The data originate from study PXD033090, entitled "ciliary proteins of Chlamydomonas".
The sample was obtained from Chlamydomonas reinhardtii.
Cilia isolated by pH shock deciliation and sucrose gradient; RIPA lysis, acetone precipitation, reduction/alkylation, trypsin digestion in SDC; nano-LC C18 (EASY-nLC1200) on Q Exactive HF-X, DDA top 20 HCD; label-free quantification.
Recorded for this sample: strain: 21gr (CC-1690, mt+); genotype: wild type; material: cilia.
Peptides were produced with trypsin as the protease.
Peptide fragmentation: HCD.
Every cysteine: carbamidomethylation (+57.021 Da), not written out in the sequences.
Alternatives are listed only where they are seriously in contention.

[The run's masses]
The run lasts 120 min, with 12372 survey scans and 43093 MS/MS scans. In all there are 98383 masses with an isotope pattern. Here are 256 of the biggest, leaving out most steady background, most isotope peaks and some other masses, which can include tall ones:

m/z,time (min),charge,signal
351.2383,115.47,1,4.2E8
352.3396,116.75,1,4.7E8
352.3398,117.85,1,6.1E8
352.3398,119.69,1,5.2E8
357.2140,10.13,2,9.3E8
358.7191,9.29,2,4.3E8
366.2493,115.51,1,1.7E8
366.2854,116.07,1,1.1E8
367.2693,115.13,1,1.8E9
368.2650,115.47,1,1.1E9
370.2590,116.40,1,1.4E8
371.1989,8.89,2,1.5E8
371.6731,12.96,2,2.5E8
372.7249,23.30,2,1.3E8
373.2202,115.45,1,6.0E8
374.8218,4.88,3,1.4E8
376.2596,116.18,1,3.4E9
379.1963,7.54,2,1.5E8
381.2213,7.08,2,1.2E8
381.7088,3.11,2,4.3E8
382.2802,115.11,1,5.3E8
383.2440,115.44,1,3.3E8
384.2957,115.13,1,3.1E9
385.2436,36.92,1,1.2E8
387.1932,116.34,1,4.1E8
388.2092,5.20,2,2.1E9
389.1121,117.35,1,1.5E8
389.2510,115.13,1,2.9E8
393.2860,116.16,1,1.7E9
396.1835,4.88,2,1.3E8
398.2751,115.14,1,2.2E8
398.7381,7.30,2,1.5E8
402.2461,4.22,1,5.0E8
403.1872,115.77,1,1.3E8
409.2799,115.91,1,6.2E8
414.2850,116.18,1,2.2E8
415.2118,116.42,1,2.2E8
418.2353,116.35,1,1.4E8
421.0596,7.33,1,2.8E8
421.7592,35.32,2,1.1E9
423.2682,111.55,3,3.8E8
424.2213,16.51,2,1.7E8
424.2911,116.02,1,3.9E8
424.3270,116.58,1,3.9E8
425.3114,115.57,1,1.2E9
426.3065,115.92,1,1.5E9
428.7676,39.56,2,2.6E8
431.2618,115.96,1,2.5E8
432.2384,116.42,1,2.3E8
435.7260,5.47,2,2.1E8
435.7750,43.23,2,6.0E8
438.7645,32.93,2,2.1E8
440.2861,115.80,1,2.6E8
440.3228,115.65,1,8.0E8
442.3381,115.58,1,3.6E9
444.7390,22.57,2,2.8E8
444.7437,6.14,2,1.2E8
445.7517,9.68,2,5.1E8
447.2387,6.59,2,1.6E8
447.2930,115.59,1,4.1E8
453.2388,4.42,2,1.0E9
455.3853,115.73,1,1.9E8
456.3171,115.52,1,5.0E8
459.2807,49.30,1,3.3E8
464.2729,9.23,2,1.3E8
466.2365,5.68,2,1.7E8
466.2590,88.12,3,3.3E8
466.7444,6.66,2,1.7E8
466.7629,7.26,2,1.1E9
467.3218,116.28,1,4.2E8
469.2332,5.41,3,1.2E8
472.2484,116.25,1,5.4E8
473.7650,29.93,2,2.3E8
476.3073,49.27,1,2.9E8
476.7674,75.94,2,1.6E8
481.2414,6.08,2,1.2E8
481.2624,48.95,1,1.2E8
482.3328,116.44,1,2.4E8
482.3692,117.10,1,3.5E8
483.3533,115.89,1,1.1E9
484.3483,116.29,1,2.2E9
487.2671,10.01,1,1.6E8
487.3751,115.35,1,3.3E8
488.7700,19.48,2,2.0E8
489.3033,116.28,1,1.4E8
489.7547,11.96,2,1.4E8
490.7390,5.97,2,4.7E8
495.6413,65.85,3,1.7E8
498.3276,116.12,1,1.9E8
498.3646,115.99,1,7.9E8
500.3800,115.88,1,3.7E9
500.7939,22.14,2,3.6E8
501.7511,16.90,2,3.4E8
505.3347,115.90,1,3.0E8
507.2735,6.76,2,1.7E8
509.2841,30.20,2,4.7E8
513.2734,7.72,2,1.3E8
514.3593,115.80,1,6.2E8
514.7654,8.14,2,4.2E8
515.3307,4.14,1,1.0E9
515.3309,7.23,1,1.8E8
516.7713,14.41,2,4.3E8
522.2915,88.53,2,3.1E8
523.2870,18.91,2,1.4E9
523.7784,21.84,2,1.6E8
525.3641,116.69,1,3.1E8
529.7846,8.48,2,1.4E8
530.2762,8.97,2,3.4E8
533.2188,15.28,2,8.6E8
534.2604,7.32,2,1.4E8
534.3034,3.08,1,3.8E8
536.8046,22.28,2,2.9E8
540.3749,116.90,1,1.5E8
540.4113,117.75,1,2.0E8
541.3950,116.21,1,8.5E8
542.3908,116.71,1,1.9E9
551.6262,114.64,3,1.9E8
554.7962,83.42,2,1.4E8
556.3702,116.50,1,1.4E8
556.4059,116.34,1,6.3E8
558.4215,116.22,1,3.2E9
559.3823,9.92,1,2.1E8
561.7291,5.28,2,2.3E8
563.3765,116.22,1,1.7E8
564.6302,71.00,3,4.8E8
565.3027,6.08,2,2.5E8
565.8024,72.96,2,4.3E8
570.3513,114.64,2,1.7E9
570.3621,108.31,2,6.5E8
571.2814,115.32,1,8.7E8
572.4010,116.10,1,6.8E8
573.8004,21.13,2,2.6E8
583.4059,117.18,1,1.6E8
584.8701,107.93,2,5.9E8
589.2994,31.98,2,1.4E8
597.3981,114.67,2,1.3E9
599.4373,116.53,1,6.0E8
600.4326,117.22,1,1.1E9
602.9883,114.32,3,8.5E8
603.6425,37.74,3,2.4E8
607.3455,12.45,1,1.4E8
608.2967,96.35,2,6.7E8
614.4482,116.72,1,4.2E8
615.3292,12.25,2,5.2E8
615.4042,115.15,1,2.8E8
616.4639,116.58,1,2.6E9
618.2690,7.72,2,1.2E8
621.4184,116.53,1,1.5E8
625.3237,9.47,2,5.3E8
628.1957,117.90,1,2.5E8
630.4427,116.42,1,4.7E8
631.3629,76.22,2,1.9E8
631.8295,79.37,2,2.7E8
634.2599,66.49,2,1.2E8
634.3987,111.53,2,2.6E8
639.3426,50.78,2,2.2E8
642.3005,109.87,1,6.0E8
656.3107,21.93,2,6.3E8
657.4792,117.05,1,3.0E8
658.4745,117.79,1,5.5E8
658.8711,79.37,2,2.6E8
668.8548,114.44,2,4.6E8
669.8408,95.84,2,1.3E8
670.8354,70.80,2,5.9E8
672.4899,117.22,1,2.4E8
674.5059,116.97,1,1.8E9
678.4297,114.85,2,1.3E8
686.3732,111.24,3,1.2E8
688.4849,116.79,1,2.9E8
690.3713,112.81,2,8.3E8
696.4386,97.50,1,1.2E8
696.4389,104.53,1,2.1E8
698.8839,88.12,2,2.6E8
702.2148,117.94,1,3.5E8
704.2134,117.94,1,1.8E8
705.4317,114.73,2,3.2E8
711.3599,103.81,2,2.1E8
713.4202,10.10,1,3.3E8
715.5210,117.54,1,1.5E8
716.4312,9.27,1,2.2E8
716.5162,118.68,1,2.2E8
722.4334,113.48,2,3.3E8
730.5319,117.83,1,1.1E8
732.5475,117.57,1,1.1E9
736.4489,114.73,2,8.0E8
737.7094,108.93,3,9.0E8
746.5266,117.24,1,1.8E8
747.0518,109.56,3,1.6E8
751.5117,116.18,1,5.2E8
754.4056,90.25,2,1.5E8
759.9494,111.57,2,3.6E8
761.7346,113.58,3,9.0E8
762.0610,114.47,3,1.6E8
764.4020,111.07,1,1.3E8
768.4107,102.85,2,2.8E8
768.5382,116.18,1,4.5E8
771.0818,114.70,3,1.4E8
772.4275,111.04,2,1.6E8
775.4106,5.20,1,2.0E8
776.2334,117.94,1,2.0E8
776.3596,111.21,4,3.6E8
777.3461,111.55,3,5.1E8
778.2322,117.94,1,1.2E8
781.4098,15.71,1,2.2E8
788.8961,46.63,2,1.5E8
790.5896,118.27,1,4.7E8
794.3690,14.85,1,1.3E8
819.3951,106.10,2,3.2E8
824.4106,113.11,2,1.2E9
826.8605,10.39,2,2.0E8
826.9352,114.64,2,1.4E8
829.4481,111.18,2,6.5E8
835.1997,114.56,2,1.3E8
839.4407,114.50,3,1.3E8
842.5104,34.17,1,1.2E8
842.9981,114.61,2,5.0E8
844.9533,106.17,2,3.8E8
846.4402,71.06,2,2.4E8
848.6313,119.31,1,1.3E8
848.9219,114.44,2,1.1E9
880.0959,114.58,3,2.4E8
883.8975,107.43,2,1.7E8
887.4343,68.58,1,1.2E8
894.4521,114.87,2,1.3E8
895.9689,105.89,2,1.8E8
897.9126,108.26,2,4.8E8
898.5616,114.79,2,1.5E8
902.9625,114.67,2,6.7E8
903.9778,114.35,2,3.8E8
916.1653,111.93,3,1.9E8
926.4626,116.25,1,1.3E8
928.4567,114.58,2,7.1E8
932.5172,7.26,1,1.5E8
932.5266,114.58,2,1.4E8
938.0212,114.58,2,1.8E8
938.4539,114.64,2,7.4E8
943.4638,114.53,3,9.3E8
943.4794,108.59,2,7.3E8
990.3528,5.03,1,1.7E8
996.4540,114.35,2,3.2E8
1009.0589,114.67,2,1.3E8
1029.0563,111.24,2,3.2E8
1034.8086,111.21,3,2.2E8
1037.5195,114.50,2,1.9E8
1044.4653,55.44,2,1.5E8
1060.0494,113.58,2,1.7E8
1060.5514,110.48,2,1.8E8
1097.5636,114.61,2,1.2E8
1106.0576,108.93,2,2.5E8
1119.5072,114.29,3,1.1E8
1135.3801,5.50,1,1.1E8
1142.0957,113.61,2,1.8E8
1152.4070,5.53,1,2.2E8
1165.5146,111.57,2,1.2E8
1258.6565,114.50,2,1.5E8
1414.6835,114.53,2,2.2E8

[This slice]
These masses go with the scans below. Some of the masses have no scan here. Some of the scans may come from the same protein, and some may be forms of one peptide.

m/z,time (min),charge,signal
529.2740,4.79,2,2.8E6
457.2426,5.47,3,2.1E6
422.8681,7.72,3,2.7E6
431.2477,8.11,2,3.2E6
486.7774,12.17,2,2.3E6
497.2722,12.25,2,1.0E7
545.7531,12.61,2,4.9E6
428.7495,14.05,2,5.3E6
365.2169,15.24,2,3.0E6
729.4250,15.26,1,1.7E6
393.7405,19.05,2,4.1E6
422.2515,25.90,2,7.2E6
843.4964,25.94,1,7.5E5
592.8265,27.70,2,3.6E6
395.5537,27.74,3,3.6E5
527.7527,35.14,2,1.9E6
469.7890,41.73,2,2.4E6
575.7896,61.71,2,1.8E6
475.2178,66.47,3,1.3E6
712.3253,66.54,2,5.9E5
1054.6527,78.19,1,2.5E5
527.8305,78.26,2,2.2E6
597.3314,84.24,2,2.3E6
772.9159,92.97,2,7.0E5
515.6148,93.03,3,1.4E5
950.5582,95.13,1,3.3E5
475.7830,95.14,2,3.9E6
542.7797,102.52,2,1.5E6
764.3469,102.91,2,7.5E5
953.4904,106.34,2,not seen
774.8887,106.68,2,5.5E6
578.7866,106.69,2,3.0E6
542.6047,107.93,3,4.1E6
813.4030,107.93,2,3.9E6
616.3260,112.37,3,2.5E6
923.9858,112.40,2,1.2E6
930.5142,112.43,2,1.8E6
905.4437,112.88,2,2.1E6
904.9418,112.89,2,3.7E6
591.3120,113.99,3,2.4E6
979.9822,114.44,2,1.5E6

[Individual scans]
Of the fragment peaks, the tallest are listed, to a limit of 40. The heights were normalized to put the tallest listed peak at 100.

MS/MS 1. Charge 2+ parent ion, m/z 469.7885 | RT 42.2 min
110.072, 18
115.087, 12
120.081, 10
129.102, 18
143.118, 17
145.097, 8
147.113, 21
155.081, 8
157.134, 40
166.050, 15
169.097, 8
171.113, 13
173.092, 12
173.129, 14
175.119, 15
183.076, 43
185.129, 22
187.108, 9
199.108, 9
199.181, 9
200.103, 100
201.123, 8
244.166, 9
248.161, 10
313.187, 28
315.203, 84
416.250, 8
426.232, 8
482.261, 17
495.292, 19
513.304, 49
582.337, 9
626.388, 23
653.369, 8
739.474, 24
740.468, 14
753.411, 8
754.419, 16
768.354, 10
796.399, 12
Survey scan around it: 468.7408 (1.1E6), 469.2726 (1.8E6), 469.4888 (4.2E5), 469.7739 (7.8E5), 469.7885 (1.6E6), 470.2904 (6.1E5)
Annotated peaks:
  147.113 y1
  315.203 y3
  416.250 y4
  513.304 y5
  626.388 y6
  739.474 y7
  200.103 b2
  313.187 b3
  129.102 y1-H2O
  201.123 y2-NH3
  495.292 y5-H2O
  183.076 b2-NH3
  169.097 int. PA
  171.113 int. PT-CO
  199.108 int. PT
Peptide call: AQLLPTPAK (99%)
From: Dynein axonemal heavy chain 7 (CHLRE_05g244250v5, A0A2K3DSC5)

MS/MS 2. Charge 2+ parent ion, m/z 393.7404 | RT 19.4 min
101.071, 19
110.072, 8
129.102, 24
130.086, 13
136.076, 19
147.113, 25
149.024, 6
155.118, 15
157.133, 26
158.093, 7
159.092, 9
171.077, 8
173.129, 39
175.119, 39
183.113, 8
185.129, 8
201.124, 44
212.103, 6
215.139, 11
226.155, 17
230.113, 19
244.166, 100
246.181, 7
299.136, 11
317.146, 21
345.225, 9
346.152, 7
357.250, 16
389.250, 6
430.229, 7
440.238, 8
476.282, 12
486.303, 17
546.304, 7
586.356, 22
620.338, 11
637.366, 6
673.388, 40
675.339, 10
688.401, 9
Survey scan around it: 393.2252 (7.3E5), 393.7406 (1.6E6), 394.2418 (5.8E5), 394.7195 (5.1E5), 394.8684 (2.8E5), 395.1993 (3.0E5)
Annotated peaks:
  147.113 y1
  244.166 y2
  357.250 y3
  586.356 y5
  673.388 y6
  201.124 b2
  430.229 b4
  129.102 y1-H2O
  130.086 y1-NH3
  226.155 y2-H2O
  183.113 b2-H2O
  173.129 a2
  212.103 int. TQ-H2O
  230.113 int. TQ
  299.136 int. STQ-H2O
  317.146 int. STQ
  101.071 immonium Q
Peptide call: LSTQLPK (99%)
From: Dynein axonemal heavy chain 7 (CHLRE_05g244250v5, A0A2K3DSC5)

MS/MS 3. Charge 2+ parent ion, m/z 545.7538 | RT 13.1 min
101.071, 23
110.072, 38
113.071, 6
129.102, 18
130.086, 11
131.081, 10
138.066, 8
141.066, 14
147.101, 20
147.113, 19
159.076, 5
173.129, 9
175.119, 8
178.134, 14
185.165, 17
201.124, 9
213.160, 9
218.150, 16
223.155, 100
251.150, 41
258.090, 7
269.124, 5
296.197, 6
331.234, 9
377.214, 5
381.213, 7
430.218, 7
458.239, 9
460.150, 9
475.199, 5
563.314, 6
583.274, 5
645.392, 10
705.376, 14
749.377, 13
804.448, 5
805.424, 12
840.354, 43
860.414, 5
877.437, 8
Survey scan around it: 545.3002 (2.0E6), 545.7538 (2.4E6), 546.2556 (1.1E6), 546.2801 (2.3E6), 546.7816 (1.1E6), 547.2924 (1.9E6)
Annotated peaks:
  147.113 y1
  381.213 y3
  583.274 y5
  840.354 y7
  251.150 b2
  129.102 y1-H2O
  130.086 y1-NH3
  223.155 a2
  258.090 int. PC
  460.150 int. PCSD
  110.072 immonium H
Peptide call: HIPCSDSFK (99%)
From: Dynein axonemal heavy chain 7 (CHLRE_05g244250v5, A0A2K3DSC5)

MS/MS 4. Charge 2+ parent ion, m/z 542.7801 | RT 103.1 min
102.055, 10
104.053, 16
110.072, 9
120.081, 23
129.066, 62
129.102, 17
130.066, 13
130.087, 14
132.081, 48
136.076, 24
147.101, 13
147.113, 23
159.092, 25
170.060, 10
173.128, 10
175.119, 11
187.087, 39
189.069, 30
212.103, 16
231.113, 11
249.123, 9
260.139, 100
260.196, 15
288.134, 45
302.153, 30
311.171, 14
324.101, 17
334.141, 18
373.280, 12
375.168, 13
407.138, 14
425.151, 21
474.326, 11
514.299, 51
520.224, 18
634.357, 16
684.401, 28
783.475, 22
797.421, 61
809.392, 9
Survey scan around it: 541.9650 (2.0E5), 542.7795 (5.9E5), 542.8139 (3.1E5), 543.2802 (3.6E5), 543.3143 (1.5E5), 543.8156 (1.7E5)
Annotated peaks:
  147.113 y1
  260.196 y2
  373.280 y3
  474.326 y4
  634.357 y5
  797.421 y6
  288.134 b2
  129.102 y1-H2O
  130.087 y1-NH3
  260.139 a2
  375.168 int. CTL
  407.138 int. YCT-H2O
  425.151 int. YCT
  136.076 immonium Y
  159.092 immonium W
Peptide call: TWYCTLLK (99%)
From: Dynein axonemal heavy chain 7 (CHLRE_05g244250v5, A0A2K3DSC5)

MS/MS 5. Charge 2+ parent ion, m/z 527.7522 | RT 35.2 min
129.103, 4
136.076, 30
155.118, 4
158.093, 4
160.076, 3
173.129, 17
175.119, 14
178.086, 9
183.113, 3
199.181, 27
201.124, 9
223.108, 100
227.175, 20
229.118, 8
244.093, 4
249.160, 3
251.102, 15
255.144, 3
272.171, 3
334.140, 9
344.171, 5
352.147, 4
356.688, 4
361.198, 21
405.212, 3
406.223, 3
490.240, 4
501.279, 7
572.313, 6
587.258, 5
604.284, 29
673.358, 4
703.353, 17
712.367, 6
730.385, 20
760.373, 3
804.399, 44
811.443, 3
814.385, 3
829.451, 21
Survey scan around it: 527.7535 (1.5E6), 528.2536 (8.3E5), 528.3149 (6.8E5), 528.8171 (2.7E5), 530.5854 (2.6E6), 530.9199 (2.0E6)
Annotated peaks:
  175.119 y1
  361.198 y2
  490.240 y3
  604.284 y4
  703.353 y5
  804.399 y6
  251.102 b2
  352.147 b3
  158.093 y1-NH3
  344.171 y2-NH3
  587.258 y4-NH3
  334.140 b3-H2O
  223.108 a2
  173.129 int. TV-CO
  183.113 int. TV-H2O
  201.124 int. TV
  244.093 int. NE
  136.076 immonium Y
Peptide call: SYTVNEWR (99%)
From: Dynein axonemal heavy chain 7 (CHLRE_05g244250v5, A0A2K3DSC5)
Likely interfering peptide: LLVGTAGTAPR, 2+, precursor 528.31. Ions: b2 227.175, y2 272.171, y5 501.279, y6 572.313, y7 673.358, y8 730.385, y9 829.451

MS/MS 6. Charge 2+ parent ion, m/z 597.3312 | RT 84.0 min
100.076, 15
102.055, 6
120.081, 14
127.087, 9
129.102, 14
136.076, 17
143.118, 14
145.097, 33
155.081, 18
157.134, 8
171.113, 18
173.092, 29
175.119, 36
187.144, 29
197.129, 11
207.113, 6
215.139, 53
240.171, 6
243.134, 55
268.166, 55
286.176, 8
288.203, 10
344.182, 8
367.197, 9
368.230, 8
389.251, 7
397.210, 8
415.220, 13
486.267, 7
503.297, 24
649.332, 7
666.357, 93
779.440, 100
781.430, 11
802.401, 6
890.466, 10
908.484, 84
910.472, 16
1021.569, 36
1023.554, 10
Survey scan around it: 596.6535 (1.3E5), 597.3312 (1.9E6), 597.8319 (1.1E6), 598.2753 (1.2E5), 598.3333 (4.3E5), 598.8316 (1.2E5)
Annotated peaks:
  175.119 y1
  288.203 y2
  389.251 y3
  503.297 y4
  666.357 y5
  779.440 y6
  908.484 y7
  1021.569 y8
  173.092 b2
  286.176 b3
  415.220 b4
  486.267 y4-NH3
  649.332 y5-NH3
  890.466 y7-H2O
  155.081 b2-H2O
  268.166 b3-H2O
  397.210 b4-H2O
  145.097 a2
  187.144 int. TL-CO
  197.129 int. TL-H2O
  215.139 int. TL
  243.134 int. LE
  344.182 int. TLE
  102.055 immonium E
  136.076 immonium Y
Peptide call: ATLEIYNTIR (99%)
From: Dynein axonemal heavy chain 7 (CHLRE_05g244250v5, A0A2K3DSC5)

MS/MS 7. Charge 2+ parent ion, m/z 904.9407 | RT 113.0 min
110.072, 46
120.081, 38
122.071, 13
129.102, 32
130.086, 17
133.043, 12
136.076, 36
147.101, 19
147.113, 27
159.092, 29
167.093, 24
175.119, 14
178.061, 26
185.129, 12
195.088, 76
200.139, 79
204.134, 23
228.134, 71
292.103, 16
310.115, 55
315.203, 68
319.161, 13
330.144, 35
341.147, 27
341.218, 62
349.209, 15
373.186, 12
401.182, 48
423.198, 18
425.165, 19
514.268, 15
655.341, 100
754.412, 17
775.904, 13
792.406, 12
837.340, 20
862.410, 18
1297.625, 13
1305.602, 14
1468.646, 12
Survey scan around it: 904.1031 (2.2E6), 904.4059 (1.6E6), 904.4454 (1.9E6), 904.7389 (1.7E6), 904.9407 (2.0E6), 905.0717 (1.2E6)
Annotated peaks:
  147.113 y1
  315.203 y3
  655.341 y7
  754.412 y8
  228.134 b2
  341.218 b3
  129.102 y1-H2O
  130.086 y1-NH3
  200.139 a2
  341.147 int. PGAD
  120.081 immonium F
  133.043 immonium C(cam)
  136.076 immonium Y
Peptide call: NLLYCDFQVPGADPAK selected as M+1 (90%)
From: Dynein axonemal heavy chain 7 (CHLRE_05g244250v5, A0A2K3DSC5)

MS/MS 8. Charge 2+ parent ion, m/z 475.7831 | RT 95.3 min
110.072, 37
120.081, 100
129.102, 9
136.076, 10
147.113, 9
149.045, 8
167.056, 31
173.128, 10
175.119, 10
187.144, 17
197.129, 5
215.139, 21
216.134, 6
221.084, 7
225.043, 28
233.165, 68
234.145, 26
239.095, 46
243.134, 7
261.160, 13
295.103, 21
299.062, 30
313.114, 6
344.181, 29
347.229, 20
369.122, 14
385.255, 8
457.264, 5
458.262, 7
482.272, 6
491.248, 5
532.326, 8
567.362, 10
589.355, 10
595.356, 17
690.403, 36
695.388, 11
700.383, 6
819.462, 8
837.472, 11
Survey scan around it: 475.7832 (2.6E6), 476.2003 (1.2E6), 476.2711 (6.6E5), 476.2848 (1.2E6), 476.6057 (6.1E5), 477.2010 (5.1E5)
Annotated peaks:
  147.113 y1
  234.145 y2
  347.229 y3
  589.355 y5
  690.403 y6
  837.472 y7
  261.160 b2
  129.102 y1-H2O
  216.134 y2-H2O
  458.262 y4-H2O
  819.462 y7-H2O
  233.165 a2
  187.144 int. TI-CO
  197.129 int. TI-H2O
  215.139 int. TI
  243.134 int. IE
  344.181 int. TIE
  457.264 int. TIEI
  491.248 int. FTIE
  120.081 immonium F
Peptide call: LFTIEISK (99%)
From: Dynein axonemal heavy chain 7 (CHLRE_05g244250v5, A0A2K3DSC5)

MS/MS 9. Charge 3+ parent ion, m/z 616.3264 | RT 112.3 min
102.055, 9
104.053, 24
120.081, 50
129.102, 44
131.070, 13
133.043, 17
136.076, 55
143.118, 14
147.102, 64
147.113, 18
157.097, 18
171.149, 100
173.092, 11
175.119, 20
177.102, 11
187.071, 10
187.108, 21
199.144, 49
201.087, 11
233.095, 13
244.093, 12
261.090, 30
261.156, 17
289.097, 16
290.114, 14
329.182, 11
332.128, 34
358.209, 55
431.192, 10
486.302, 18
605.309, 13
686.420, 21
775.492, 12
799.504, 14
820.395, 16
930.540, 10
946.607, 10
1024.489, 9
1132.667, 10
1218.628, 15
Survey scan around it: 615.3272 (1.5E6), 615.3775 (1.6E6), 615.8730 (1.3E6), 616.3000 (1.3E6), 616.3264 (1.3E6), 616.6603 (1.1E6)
Annotated peaks:
  147.113 y1
  261.156 y2
  358.209 y3
  486.302 y4
  686.420 y6
  799.504 y7
  930.540 y8
  1218.628 y10
  199.144 b2
  129.102 y1-H2O
  171.149 a2
  332.128 int. MEA
  102.055 immonium E
  104.053 immonium M
  133.043 immonium C(cam)
Peptide call: VVMEAVCQMLSIKPNK (99%)
From: Dynein axonemal heavy chain 7 (CHLRE_05g244250v5, A0A2K3DSC5)

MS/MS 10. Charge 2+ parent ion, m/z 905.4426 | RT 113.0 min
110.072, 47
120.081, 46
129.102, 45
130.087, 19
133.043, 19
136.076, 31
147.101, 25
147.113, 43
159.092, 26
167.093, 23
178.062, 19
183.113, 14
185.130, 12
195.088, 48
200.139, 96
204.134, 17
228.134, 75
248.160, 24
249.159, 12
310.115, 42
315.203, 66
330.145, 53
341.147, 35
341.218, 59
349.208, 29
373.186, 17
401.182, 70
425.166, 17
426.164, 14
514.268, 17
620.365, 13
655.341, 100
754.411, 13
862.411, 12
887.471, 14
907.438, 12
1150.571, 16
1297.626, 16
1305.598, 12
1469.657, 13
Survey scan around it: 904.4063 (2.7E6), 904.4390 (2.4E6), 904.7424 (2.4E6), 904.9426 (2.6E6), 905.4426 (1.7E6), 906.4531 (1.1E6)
Annotated peaks:
  147.113 y1
  315.203 y3
  655.341 y7
  754.411 y8
  228.134 b2
  341.218 b3
  129.102 y1-H2O
  130.087 y1-NH3
  200.139 a2
  341.147 int. PGAD
  120.081 immonium F
  133.043 immonium C(cam)
  136.076 immonium Y
Peptide call: NLLYCDFQVPGADPAK selected as M+2 (90%)
From: Dynein axonemal heavy chain 7 (CHLRE_05g244250v5, A0A2K3DSC5)

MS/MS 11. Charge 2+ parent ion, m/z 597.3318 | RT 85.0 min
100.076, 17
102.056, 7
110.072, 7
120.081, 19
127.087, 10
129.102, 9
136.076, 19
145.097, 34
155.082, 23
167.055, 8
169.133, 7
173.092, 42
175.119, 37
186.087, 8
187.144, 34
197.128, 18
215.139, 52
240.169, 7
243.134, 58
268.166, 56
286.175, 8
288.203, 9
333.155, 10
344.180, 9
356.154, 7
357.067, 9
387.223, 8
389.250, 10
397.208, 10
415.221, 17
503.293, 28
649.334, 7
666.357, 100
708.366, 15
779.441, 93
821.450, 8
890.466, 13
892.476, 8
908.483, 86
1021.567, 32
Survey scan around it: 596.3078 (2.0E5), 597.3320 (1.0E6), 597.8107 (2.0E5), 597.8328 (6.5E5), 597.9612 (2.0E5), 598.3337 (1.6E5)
Same precursor as scan 6. Shared peaks include that scan's y1, y2, y3, y4, y5, y6, y7 and y8.
Annotated peaks:
  175.119 y1
  288.203 y2
  389.250 y3
  503.293 y4
  666.357 y5
  779.441 y6
  908.483 y7
  1021.567 y8
  173.092 b2
  286.175 b3
  415.221 b4
  649.334 y5-NH3
  890.466 y7-H2O
  155.082 b2-H2O
  268.166 b3-H2O
  397.208 b4-H2O
  145.097 a2
  387.223 a4
  187.144 int. TL-CO
  197.128 int. TL-H2O
  215.139 int. TL
  243.134 int. LE
  344.180 int. TLE
  102.056 immonium E
  136.076 immonium Y
Peptide call: ATLEIYNTIR (99%)
From: Dynein axonemal heavy chain 7 (CHLRE_05g244250v5, A0A2K3DSC5)

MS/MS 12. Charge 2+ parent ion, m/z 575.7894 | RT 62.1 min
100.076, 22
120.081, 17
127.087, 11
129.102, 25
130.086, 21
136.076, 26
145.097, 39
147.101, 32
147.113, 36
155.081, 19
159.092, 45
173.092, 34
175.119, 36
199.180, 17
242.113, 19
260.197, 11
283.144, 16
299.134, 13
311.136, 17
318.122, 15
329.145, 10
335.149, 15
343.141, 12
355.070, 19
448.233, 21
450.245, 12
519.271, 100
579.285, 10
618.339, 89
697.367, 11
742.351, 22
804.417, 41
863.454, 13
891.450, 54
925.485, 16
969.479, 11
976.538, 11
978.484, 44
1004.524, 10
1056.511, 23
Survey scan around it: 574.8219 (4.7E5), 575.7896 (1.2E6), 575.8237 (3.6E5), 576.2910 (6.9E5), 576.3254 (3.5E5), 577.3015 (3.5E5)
Annotated peaks:
  175.119 y1
  335.149 y2
  448.233 y3
  519.271 y4
  618.339 y5
  804.417 y6
  891.450 y7
  978.484 y8
  173.092 b2
  318.122 y2-NH3
  155.081 b2-H2O
  242.113 b3-H2O
  329.145 b4-H2O
  145.097 a2
  159.092 immonium W
Peptide call: ATSSWVALCR (99%)
From: Dynein axonemal heavy chain 7 (CHLRE_05g244250v5, A0A2K3DSC5)

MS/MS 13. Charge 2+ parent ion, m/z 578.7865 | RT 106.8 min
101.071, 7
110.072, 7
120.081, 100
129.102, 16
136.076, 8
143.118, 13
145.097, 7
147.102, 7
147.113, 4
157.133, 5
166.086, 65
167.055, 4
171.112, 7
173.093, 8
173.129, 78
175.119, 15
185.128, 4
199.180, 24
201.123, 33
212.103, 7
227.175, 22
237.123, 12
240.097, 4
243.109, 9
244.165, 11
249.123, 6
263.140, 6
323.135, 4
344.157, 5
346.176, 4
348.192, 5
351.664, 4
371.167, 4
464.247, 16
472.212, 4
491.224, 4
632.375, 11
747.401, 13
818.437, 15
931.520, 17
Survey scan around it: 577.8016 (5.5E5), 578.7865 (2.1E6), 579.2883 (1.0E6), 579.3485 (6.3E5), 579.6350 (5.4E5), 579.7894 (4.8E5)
Annotated peaks:
  166.086 y1
  237.123 y2
  201.123 b2
  348.192 b3
  173.129 a2
  145.097 int. TA-CO
  173.093 int. TA
  243.109 int. NQ
  249.123 int. FT
  344.157 int. TNQ
  371.167 int. NQQ
  472.212 int. TNQQ
  491.224 int. FTNQ
  101.071 immonium Q
  120.081 immonium F
Peptide call: SLFTNQQTAF (45%)
From: Dynein axonemal heavy chain 7 (CHLRE_05g244250v5, A0A2K3DSC5), if the peptide is right

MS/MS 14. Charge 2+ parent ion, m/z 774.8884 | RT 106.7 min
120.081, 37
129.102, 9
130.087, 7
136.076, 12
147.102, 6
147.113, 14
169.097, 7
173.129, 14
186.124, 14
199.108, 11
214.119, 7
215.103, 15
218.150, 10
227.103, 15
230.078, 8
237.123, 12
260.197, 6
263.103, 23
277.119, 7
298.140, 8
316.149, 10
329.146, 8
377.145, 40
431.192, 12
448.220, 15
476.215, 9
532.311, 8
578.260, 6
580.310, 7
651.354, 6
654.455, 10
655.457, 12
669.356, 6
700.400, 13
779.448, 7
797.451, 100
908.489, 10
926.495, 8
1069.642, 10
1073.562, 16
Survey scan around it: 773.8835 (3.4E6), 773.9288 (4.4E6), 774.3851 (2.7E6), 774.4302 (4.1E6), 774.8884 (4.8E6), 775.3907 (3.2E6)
Annotated peaks:
  147.113 y1
  218.150 y2
  532.311 y6
  700.400 y8
  797.451 y9
  926.495 y10
  1073.562 y11
  263.103 b2
  377.145 b3
  476.215 b4
  129.102 y1-H2O
  130.087 y1-NH3
  779.448 y9-H2O
  908.489 y10-H2O
  448.220 a4
  169.097 int. PA
  186.124 int. NV-CO
  199.108 int. EP-CO
  214.119 int. NV
  227.103 int. EP
  230.078 int. DN
  277.119 int. FE
  329.146 int. DNV
  120.081 immonium F
Peptide call: FDNVFEPPAGSGLAK (99%)
From: Dynein axonemal heavy chain 7 (CHLRE_05g244250v5, A0A2K3DSC5)

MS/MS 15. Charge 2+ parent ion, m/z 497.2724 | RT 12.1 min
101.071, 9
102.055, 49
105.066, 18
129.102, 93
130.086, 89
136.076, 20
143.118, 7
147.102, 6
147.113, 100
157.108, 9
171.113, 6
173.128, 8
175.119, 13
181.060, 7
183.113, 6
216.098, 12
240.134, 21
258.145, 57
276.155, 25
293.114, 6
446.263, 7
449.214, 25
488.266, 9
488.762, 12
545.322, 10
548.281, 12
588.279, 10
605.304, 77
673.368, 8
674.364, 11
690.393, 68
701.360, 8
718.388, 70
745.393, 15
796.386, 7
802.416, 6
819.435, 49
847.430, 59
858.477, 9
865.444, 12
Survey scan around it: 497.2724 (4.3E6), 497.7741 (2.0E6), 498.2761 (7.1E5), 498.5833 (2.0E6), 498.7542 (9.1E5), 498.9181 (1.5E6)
Annotated peaks:
  147.113 y1
  276.155 y2
  446.263 y4
  449.214 b3
  548.281 b4
  605.304 b5
  718.388 b6
  847.430 b7
  129.102 y1-H2O
  130.086 y1-NH3
  258.145 y2-H2O
  588.279 b5-NH3
  701.360 b6-NH3
  690.393 a6
  819.435 a7
  488.266 prec-H2O++
  488.762 prec-NH3++
  143.118 int. GL-CO
  171.113 int. GL
  293.114 int. YE
  102.055 immonium E
  136.076 immonium Y
Peptide call: RYEVGLEK (99%)
From: Dynein axonemal heavy chain 7 (CHLRE_05g244250v5, A0A2K3DSC5)

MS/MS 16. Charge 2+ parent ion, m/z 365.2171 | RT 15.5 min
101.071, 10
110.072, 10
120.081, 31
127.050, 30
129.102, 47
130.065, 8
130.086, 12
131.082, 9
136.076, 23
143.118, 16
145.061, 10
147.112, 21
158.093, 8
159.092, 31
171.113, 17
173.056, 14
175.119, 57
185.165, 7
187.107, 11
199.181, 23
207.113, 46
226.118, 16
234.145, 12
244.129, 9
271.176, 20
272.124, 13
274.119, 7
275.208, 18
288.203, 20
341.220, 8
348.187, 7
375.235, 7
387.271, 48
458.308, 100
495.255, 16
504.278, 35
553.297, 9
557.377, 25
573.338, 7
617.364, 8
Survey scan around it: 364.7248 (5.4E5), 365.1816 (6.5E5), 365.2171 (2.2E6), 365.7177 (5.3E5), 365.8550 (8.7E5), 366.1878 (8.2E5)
Annotated peaks:
  175.119 y1
  288.203 y2
  387.271 y3
  458.308 y4
  557.377 y5
  173.056 b2
  272.124 b3
  158.093 y1-NH3
  271.176 y2-NH3
  145.061 a2
  244.129 a3
Peptide call: GDVAVLR (98%)
From: Dynein axonemal heavy chain 7 (CHLRE_05g244250v5, A0A2K3DSC5)

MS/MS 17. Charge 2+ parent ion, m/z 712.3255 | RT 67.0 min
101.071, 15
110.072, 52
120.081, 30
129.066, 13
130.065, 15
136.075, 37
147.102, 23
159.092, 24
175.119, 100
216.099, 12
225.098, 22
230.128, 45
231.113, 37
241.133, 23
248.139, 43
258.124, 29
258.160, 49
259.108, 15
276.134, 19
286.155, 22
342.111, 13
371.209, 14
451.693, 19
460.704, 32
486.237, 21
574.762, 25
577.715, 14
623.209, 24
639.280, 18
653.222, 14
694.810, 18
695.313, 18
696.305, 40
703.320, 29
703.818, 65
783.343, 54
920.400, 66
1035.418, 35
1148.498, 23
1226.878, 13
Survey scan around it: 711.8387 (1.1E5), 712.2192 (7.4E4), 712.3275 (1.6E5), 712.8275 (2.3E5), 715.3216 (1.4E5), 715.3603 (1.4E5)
Annotated peaks:
  175.119 y1
  639.280 y4
  696.305 y5
  783.343 y6
  920.400 y7
  460.704 y7++
  1035.418 y8
  1148.498 y9
  574.762 y9++
  276.134 b2
  451.693 y7-H2O++
  258.124 b2-H2O
  259.108 b2-NH3
  371.209 b3-H2O
  486.237 b4-H2O
  101.071 a1
  248.139 a2
  703.320 prec-H2O++
  703.818 prec-NH3++
  225.098 int. HS
  110.072 immonium H
  120.081 immonium F
  136.075 immonium Y
  159.092 immonium W
Peptide call: QFLDHSGWYDR (99%)
From: Dynein axonemal heavy chain 7 (CHLRE_05g244250v5, A0A2K3DSC5)

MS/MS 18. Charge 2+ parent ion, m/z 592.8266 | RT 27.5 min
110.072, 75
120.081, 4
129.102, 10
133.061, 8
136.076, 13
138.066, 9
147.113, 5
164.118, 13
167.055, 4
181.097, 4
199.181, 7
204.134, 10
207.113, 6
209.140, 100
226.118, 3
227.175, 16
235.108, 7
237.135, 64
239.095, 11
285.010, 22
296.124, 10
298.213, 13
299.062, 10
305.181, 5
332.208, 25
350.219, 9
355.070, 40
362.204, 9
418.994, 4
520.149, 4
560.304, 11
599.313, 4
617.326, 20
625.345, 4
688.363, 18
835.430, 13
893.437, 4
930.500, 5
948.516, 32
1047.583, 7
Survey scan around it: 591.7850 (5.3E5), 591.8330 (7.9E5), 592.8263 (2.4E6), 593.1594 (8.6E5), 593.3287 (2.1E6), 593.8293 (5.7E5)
Annotated peaks:
  147.113 y1
  204.134 y2
  305.181 y3
  362.204 y4
  560.304 y6
  617.326 y7
  688.363 y8
  835.430 y9
  948.516 y10
  1047.583 y11
  237.135 b2
  350.219 b3
  625.345 b6
  129.102 y1-H2O
  599.313 y7-H2O
  930.500 y10-H2O
  332.208 b3-H2O
  209.140 a2
  226.118 int. AGP
  110.072 immonium H
  120.081 immonium F
Peptide call: HVLFAGPTGTGK (99%)
From: Dynein axonemal heavy chain 7 (CHLRE_05g244250v5, A0A2K3DSC5)

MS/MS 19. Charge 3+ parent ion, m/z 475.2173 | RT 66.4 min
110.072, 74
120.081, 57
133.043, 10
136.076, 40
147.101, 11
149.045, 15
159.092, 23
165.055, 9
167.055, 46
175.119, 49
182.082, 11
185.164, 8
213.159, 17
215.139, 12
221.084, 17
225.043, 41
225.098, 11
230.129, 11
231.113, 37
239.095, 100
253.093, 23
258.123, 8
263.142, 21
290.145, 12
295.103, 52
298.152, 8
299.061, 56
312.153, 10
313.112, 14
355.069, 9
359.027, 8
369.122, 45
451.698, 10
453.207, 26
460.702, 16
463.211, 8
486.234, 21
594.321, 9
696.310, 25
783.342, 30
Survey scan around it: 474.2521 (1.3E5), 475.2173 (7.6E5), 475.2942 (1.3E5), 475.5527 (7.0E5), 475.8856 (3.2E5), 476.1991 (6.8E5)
The same neutral mass as scan 17, at another charge. Shared peaks include that scan's y1, y5, y6 and y7++.
Annotated peaks:
  175.119 y1
  290.145 y2
  453.207 y3
  696.310 y5
  783.342 y6
  460.702 y7++
  451.698 y7-H2O++
  258.123 b2-H2O
  486.234 b4-H2O
  312.153 b5-H2O++
  110.072 immonium H
  120.081 immonium F
  136.076 immonium Y
  159.092 immonium W
Peptide call: QFLDHSGWYDR (99%)
From: Dynein axonemal heavy chain 7 (CHLRE_05g244250v5, A0A2K3DSC5)

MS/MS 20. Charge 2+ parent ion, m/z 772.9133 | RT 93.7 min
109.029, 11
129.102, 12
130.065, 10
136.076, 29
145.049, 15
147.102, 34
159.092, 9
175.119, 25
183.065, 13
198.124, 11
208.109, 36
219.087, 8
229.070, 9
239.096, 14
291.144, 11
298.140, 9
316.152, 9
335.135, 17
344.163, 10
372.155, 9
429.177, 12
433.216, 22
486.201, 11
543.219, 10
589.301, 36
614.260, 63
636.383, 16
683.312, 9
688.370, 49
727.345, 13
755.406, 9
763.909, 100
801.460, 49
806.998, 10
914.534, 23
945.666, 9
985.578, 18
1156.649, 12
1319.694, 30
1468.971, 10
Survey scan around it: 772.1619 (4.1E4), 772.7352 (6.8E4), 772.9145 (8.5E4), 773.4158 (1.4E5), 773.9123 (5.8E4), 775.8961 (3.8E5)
Annotated peaks:
  175.119 y1
  433.216 y5
  589.301 y7
  688.370 y8
  801.460 y9
  914.534 y10
  985.578 y11
  1156.649 y13
  1319.694 y14
  208.109 b2-H2O
  372.155 b3-NH3
  429.177 b4-NH3
  543.219 b5-NH3
  614.260 b6-NH3
  727.345 b7-NH3
  198.124 a2
  763.909 prec-H2O++
  335.135 int. YGN
  136.076 immonium Y
Peptide call: QPYGNALLVGVGGSGR (99%)
From: Dynein axonemal heavy chain 7 (CHLRE_05g244250v5, A0A2K3DSC5)

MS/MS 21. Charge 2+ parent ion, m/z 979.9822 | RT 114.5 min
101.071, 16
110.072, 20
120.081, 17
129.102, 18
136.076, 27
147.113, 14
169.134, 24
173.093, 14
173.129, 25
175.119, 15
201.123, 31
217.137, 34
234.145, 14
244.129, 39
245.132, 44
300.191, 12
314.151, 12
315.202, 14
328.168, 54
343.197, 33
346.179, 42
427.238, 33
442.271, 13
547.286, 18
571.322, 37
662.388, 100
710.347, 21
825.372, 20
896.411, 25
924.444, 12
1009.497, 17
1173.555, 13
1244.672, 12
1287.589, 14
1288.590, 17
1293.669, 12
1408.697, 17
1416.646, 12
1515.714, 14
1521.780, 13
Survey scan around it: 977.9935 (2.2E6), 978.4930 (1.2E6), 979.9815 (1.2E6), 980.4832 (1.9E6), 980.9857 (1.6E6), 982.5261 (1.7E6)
Annotated peaks:
  147.113 y1
  234.145 y2
  547.286 y5
  710.347 y6
  825.372 y7
  896.411 y8
  1009.497 y9
  1287.589 y11
  245.132 b2
  346.179 b3
  129.102 y1-H2O
  328.168 b3-H2O
  427.238 b4-H2O
  217.137 a2
  173.129 int. TV-CO
  201.123 int. TV
  300.191 int. TVV
  101.071 immonium Q
  136.076 immonium Y
  1288.590 y11 isotope
Peptide call: LMTVVQDYLADYNAQSK (99%)
From: Dynein axonemal heavy chain 7 (CHLRE_05g244250v5, A0A2K3DSC5)

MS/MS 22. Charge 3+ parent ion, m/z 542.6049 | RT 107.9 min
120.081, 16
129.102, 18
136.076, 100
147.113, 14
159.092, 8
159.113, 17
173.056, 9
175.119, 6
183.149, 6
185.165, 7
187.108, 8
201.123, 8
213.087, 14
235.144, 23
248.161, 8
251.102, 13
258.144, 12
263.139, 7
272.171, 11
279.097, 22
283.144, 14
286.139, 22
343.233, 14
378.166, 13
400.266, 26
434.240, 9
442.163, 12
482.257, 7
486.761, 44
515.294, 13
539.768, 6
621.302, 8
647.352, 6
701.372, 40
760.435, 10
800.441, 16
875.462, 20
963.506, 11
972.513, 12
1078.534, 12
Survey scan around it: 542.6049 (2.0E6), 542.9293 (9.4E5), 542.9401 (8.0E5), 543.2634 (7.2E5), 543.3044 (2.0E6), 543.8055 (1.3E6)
Annotated peaks:
  175.119 y1
  272.171 y2
  400.266 y3
  515.294 y4
  701.372 y5
  800.441 y6
  963.506 y7
  482.257 y7++
  1078.534 y8
  539.768 y8++
  621.302 y9++
  173.056 b2
  286.139 b3
  258.144 a3
  235.144 int. VY-CO
  251.102 int. YD-CO
  263.139 int. VY
  279.097 int. YD
  378.166 int. VYD
  442.163 int. YDY
  136.076 immonium Y
  159.092 immonium W
Peptide call: DGLVYDYVWDKPR (99%)
From: Dynein axonemal heavy chain 7 (CHLRE_05g244250v5, A0A2K3DSC5)

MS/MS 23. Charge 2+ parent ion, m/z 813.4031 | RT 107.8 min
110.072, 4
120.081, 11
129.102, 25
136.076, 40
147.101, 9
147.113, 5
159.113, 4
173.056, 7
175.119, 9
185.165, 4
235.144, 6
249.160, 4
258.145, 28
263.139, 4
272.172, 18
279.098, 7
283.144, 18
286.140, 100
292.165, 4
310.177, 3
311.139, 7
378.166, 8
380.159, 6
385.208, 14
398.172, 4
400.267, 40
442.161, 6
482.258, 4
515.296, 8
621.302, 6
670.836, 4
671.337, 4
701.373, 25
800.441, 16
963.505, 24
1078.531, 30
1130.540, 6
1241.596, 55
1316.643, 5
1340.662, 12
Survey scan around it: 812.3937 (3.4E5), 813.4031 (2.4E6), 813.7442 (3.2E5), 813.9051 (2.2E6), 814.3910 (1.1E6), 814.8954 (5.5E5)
Same neutral mass as scan 22, at another charge and at about the same time. The peaks in common include that scan's y3, y4, y5, y6, y7, y7++, y8 and y9++.
Annotated peaks:
  175.119 y1
  272.172 y2
  400.267 y3
  515.296 y4
  701.373 y5
  800.441 y6
  963.505 y7
  482.258 y7++
  1078.531 y8
  1241.596 y9
  621.302 y9++
  1340.662 y10
  670.836 y10++
  173.056 b2
  286.140 b3
  385.208 b4
  258.145 a3
  235.144 int. VY-CO
  263.139 int. VY
  279.098 int. YD
  378.166 int. VYD
  442.161 int. YDY
  136.076 immonium Y
  671.337 y10++ isotope
Peptide call: DGLVYDYVWDKPR (99%)
From: Dynein axonemal heavy chain 7 (CHLRE_05g244250v5, A0A2K3DSC5)

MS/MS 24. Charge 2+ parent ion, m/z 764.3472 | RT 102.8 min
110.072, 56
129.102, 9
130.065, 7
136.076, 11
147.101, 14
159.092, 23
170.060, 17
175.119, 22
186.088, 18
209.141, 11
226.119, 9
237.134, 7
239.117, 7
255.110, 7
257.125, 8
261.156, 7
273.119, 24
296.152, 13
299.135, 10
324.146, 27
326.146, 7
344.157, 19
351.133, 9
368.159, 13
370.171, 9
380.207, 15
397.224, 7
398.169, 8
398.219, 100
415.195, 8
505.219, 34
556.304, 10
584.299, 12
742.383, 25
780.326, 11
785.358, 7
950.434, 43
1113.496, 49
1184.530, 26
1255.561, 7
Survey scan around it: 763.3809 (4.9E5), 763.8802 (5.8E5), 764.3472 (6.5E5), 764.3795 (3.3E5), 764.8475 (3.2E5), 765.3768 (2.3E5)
Annotated peaks:
  175.119 y1
  780.326 y5
  950.434 y7
  1113.496 y8
  1184.530 y9
  1255.561 y10
  273.119 b3
  344.157 b4
  415.195 b5
  255.110 b3-H2O
  326.146 b4-H2O
  398.169 b5-NH3
  257.125 int. NAA
  136.076 immonium Y
  159.092 immonium W
Peptide call: ASNAAYGLCCWVR (99%)
From: Dynein axonemal heavy chain 7 (CHLRE_05g244250v5, A0A2K3DSC5)

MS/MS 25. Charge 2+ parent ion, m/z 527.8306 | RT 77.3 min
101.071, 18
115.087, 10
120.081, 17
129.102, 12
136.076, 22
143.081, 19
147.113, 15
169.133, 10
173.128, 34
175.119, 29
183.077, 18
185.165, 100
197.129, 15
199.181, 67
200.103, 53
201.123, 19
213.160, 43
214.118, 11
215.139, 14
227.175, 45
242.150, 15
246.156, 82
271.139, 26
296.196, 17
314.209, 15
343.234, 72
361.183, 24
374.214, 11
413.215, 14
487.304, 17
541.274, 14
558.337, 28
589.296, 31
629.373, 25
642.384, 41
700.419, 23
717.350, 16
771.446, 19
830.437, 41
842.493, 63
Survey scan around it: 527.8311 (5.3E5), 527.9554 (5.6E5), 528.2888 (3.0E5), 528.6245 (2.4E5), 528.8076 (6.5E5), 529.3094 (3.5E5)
Annotated peaks:
  147.113 y1
  343.234 y3
  642.384 y6
  842.493 y8
  213.160 b2
  314.209 b3
  129.102 y1-H2O
  296.196 b3-H2O
  185.165 a2
Peptide call: LVTVLGEPVK (99%)
From: Dynein axonemal heavy chain 7 (CHLRE_05g244250v5, A0A2K3DSC5)

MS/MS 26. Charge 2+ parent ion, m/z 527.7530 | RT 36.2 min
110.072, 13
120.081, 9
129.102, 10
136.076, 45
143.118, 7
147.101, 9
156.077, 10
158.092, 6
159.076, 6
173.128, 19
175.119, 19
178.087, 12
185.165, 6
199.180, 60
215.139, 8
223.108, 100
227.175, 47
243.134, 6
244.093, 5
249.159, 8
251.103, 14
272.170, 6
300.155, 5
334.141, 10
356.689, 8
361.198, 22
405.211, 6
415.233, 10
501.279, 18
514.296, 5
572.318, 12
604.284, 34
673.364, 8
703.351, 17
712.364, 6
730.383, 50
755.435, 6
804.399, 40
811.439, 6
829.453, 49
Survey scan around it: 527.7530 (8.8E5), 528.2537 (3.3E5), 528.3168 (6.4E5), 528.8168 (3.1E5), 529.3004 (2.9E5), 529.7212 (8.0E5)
Same precursor as scan 5. The peaks in common include scan 5's b2, y1, y2, y4, y5 and y6.
Annotated peaks:
  175.119 y1
  361.198 y2
  604.284 y4
  703.351 y5
  804.399 y6
  251.103 b2
  158.092 y1-NH3
  334.141 b3-H2O
  223.108 a2
  244.093 int. NE
  136.076 immonium Y
Peptide call: SYTVNEWR (99%)
From: Dynein axonemal heavy chain 7 (CHLRE_05g244250v5, A0A2K3DSC5)
Likely interfering peptide: LLVGTAGTAPR, 2+, precursor 528.31. Ions: b2 227.175, y2 272.170, y5 501.279, y6 572.318, y7 673.364, y8 730.383, y9 829.453

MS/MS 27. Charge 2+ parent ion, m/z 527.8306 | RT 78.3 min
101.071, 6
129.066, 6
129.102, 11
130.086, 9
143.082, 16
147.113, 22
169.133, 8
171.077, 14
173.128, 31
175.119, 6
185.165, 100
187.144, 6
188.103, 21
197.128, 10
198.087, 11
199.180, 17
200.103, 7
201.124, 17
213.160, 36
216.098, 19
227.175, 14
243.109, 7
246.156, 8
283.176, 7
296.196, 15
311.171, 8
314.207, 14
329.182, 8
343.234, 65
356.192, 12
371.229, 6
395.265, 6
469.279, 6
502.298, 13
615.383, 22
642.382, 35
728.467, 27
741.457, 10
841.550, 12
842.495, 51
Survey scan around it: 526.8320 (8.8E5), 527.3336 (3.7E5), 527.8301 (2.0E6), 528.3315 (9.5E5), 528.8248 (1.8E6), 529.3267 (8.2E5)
The same precursor as scan 25. The peaks in common include that scan's b2, b3, y1, y3, y6 and y8.
Annotated peaks:
  147.113 y1
  343.234 y3
  642.382 y6
  741.457 y7
  371.229 y7++
  842.495 y8
  213.160 b2
  314.207 b3
  129.102 y1-H2O
  130.086 y1-NH3
  296.196 b3-H2O
  395.265 b4-H2O
  185.165 a2
  169.133 int. PV-CO
  173.128 int. VT-CO
  197.128 int. PV
  201.124 int. VT
Peptide call: LVTVLGEPVK (99%)
From: Dynein axonemal heavy chain 7 (CHLRE_05g244250v5, A0A2K3DSC5)

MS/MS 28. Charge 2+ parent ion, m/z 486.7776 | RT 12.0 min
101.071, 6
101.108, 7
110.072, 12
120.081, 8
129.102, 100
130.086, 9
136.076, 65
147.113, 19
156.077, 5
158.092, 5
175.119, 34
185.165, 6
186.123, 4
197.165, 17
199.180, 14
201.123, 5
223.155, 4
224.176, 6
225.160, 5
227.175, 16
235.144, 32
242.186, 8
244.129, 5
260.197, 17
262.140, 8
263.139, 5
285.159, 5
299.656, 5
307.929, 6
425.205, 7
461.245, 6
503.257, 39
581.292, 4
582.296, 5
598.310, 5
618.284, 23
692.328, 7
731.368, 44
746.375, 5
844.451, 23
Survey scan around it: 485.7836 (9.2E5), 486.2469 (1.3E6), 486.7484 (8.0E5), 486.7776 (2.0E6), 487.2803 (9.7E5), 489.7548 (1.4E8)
Annotated peaks:
  175.119 y1
  503.257 y5
  618.284 y6
  731.368 y7
  844.451 y8
  242.186 b2
  158.092 y1-NH3
  224.176 b2-H2O
  225.160 b2-NH3
  101.108 a1
Peptide call: KLLDGGVDR (99%)
From: Dynein axonemal heavy chain 7 (CHLRE_05g244250v5, A0A2K3DSC5)

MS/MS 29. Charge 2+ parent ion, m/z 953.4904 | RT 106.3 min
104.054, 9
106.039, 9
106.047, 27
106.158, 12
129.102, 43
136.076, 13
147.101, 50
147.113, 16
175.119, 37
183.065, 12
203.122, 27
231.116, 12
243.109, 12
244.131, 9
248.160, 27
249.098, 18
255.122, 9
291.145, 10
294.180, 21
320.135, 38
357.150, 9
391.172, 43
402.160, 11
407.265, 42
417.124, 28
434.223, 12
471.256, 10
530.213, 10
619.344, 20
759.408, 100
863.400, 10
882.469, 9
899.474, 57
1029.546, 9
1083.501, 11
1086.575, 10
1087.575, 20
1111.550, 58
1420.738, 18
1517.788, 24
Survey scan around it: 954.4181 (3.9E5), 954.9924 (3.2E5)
Annotated peaks:
  147.113 y1
  248.160 y2
  434.223 y4
  1029.546 y10
  1086.575 y11
  471.256 b4
  129.102 y1-H2O
  136.076 immonium Y
Peptide call: KINDYWGPSQGLLADTK (90%)
From: Dynein axonemal heavy chain 7 (CHLRE_05g244250v5, A0A2K3DSC5)

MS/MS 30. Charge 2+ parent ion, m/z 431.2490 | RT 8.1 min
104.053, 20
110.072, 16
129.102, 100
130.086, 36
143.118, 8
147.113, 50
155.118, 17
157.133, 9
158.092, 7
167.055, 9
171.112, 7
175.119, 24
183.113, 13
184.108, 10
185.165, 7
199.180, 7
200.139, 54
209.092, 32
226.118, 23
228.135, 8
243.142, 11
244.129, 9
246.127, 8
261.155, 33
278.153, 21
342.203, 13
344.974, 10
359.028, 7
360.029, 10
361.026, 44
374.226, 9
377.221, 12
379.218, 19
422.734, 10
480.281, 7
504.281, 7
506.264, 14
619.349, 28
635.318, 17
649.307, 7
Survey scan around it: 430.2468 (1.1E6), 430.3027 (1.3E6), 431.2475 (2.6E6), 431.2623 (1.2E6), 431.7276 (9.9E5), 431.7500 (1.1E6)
Annotated peaks:
  147.113 y1
  278.153 y2
  377.221 y3
  506.264 y4
  619.349 y5
  374.226 y6++
  243.142 b2
  129.102 y1-H2O
  130.086 y1-NH3
  226.118 b2-NH3
  422.734 prec-NH3++
  342.203 int. LEV
  104.053 immonium M
Peptide call: NKLEVMK (99%)
From: Dynein axonemal heavy chain 7 (CHLRE_05g244250v5, A0A2K3DSC5)

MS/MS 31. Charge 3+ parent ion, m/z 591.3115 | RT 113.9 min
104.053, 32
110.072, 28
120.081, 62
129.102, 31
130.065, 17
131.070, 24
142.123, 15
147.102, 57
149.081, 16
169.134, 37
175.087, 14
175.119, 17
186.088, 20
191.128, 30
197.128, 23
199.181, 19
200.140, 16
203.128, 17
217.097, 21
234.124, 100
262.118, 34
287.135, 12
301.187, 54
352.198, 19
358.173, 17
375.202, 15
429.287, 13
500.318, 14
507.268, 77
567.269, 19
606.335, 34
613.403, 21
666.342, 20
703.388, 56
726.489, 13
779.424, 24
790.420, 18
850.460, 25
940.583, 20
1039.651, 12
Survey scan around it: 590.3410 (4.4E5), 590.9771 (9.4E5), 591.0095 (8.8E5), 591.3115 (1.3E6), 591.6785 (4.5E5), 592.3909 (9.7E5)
Annotated peaks:
  175.119 y1
  507.268 y5
  606.335 y6
  703.388 y7
  352.198 y7++
  790.420 y8
  186.088 b2
  567.269 b5
  666.342 b6
  779.424 b7
  850.460 b8
  169.134 int. PV-CO
  197.128 int. PV
  104.053 immonium M
  110.072 immonium H
  120.081 immonium F
Peptide call: ANLHMVLAMSPVGGAFR selected as M+1 (99%)
From: Dynein axonemal heavy chain 7 (CHLRE_05g244250v5, A0A2K3DSC5)

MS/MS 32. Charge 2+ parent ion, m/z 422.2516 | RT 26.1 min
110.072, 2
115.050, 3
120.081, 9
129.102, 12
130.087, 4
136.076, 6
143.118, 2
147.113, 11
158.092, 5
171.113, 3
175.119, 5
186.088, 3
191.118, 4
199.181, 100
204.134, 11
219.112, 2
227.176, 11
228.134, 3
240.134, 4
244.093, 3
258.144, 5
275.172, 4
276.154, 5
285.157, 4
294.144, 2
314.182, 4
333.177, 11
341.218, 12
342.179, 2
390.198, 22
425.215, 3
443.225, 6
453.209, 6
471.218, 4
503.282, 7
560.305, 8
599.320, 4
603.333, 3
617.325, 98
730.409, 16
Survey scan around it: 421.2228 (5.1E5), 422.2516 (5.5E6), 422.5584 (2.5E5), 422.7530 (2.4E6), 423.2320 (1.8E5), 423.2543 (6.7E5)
Annotated peaks:
  147.113 y1
  276.154 y2
  333.177 y3
  390.198 y4
  503.282 y5
  560.305 y6
  617.325 y7
  730.409 y8
  227.176 b2
  341.218 b4
  129.102 y1-H2O
  130.087 y1-NH3
  258.144 y2-H2O
  599.320 y7-H2O
  199.181 a2
  115.050 int. GG
  143.118 int. IG-CO
  171.113 int. IG
  228.134 int. IGG
  244.093 int. GGE
  285.157 int. GGLG
Peptide call: LIGGLGGEK (99%)
From: Dynein axonemal heavy chain 7 (CHLRE_05g244250v5, A0A2K3DSC5)

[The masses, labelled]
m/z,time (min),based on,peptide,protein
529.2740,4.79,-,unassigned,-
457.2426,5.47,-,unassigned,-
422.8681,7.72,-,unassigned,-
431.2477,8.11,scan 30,NKLEVMK,Dynein axonemal heavy chain 7 (A0A2K3DSC5)
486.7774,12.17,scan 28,KLLDGGVDR,Dynein axonemal heavy chain 7 (A0A2K3DSC5)
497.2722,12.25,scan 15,RYEVGLEK,Dynein axonemal heavy chain 7 (A0A2K3DSC5)
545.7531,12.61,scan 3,HIPCSDSFK,Dynein axonemal heavy chain 7 (A0A2K3DSC5)
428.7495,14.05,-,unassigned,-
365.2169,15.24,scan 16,GDVAVLR,Dynein axonemal heavy chain 7 (A0A2K3DSC5)
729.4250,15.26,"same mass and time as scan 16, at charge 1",GDVAVLR,Dynein axonemal heavy chain 7 (A0A2K3DSC5)
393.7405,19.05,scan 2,LSTQLPK,Dynein axonemal heavy chain 7 (A0A2K3DSC5)
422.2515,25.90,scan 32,LIGGLGGEK,Dynein axonemal heavy chain 7 (A0A2K3DSC5)
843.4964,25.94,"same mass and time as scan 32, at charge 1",LIGGLGGEK,Dynein axonemal heavy chain 7 (A0A2K3DSC5)
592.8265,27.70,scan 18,HVLFAGPTGTGK,Dynein axonemal heavy chain 7 (A0A2K3DSC5)
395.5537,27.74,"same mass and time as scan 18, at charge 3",HVLFAGPTGTGK,Dynein axonemal heavy chain 7 (A0A2K3DSC5)
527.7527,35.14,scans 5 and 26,SYTVNEWR,Dynein axonemal heavy chain 7 (A0A2K3DSC5)
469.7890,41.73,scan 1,AQLLPTPAK,Dynein axonemal heavy chain 7 (A0A2K3DSC5)
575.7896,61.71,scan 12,ATSSWVALCR,Dynein axonemal heavy chain 7 (A0A2K3DSC5)
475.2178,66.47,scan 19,QFLDHSGWYDR,Dynein axonemal heavy chain 7 (A0A2K3DSC5)
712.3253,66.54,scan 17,QFLDHSGWYDR,Dynein axonemal heavy chain 7 (A0A2K3DSC5)
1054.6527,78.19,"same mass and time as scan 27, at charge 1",LVTVLGEPVK,Dynein axonemal heavy chain 7 (A0A2K3DSC5)
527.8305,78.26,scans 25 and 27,LVTVLGEPVK,Dynein axonemal heavy chain 7 (A0A2K3DSC5)
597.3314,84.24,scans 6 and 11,ATLEIYNTIR,Dynein axonemal heavy chain 7 (A0A2K3DSC5)
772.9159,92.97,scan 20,QPYGNALLVGVGGSGR,Dynein axonemal heavy chain 7 (A0A2K3DSC5)
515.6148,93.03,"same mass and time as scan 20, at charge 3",QPYGNALLVGVGGSGR,Dynein axonemal heavy chain 7 (A0A2K3DSC5)
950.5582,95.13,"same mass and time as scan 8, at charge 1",LFTIEISK,Dynein axonemal heavy chain 7 (A0A2K3DSC5)
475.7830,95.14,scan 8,LFTIEISK,Dynein axonemal heavy chain 7 (A0A2K3DSC5)
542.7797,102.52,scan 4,TWYCTLLK,Dynein axonemal heavy chain 7 (A0A2K3DSC5)
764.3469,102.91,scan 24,ASNAAYGLCCWVR,Dynein axonemal heavy chain 7 (A0A2K3DSC5)
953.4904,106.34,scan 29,KINDYWGPSQGLLADTK,Dynein axonemal heavy chain 7 (A0A2K3DSC5)
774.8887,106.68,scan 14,FDNVFEPPAGSGLAK,Dynein axonemal heavy chain 7 (A0A2K3DSC5)
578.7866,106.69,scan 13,SLFTNQQTAF (only a guess),"Dynein axonemal heavy chain 7 (A0A2K3DSC5), if the peptide is right"
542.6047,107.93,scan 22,DGLVYDYVWDKPR,Dynein axonemal heavy chain 7 (A0A2K3DSC5)
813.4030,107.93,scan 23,DGLVYDYVWDKPR,Dynein axonemal heavy chain 7 (A0A2K3DSC5)
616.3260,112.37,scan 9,VVMEAVCQMLSIKPNK,Dynein axonemal heavy chain 7 (A0A2K3DSC5)
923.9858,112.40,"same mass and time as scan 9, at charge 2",VVMEAVCQMLSIKPNK,Dynein axonemal heavy chain 7 (A0A2K3DSC5)
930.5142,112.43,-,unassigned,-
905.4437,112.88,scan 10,NLLYCDFQVPGADPAK selected as M+2,Dynein axonemal heavy chain 7 (A0A2K3DSC5)
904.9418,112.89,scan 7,NLLYCDFQVPGADPAK selected as M+1,Dynein axonemal heavy chain 7 (A0A2K3DSC5)
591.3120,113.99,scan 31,ANLHMVLAMSPVGGAFR selected as M+1,Dynein axonemal heavy chain 7 (A0A2K3DSC5)
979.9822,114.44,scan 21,LMTVVQDYLADYNAQSK,Dynein axonemal heavy chain 7 (A0A2K3DSC5)

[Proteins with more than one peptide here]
- Scans 1, 2, 3, 4, 5, 6, 7, 8, 9, 10, 11, 12, 14, 15, 16, 17, 18, 19, 20, 21, 22, 23, 24, 25, 26, 27, 28, 29, 30, 31 and 32: 25 peptides of Dynein axonemal heavy chain 7 (CHLRE_05g244250v5, A0A2K3DSC5). These scans cover residues 2155-2163, 2185-2204, 2255-2266, 2348-2358, 2437-2455, 2508-2515, 2526-2563, 2573-2589, 2613-2628, 2643-2658, 2744-2760, 2865-2872, 2984-2999, 3009-3025, 3063-3075, 3156-3164, 3206-3215, 3218-3236 and 3285-3291 of its 4309 residues. Scan 13 may belong here too.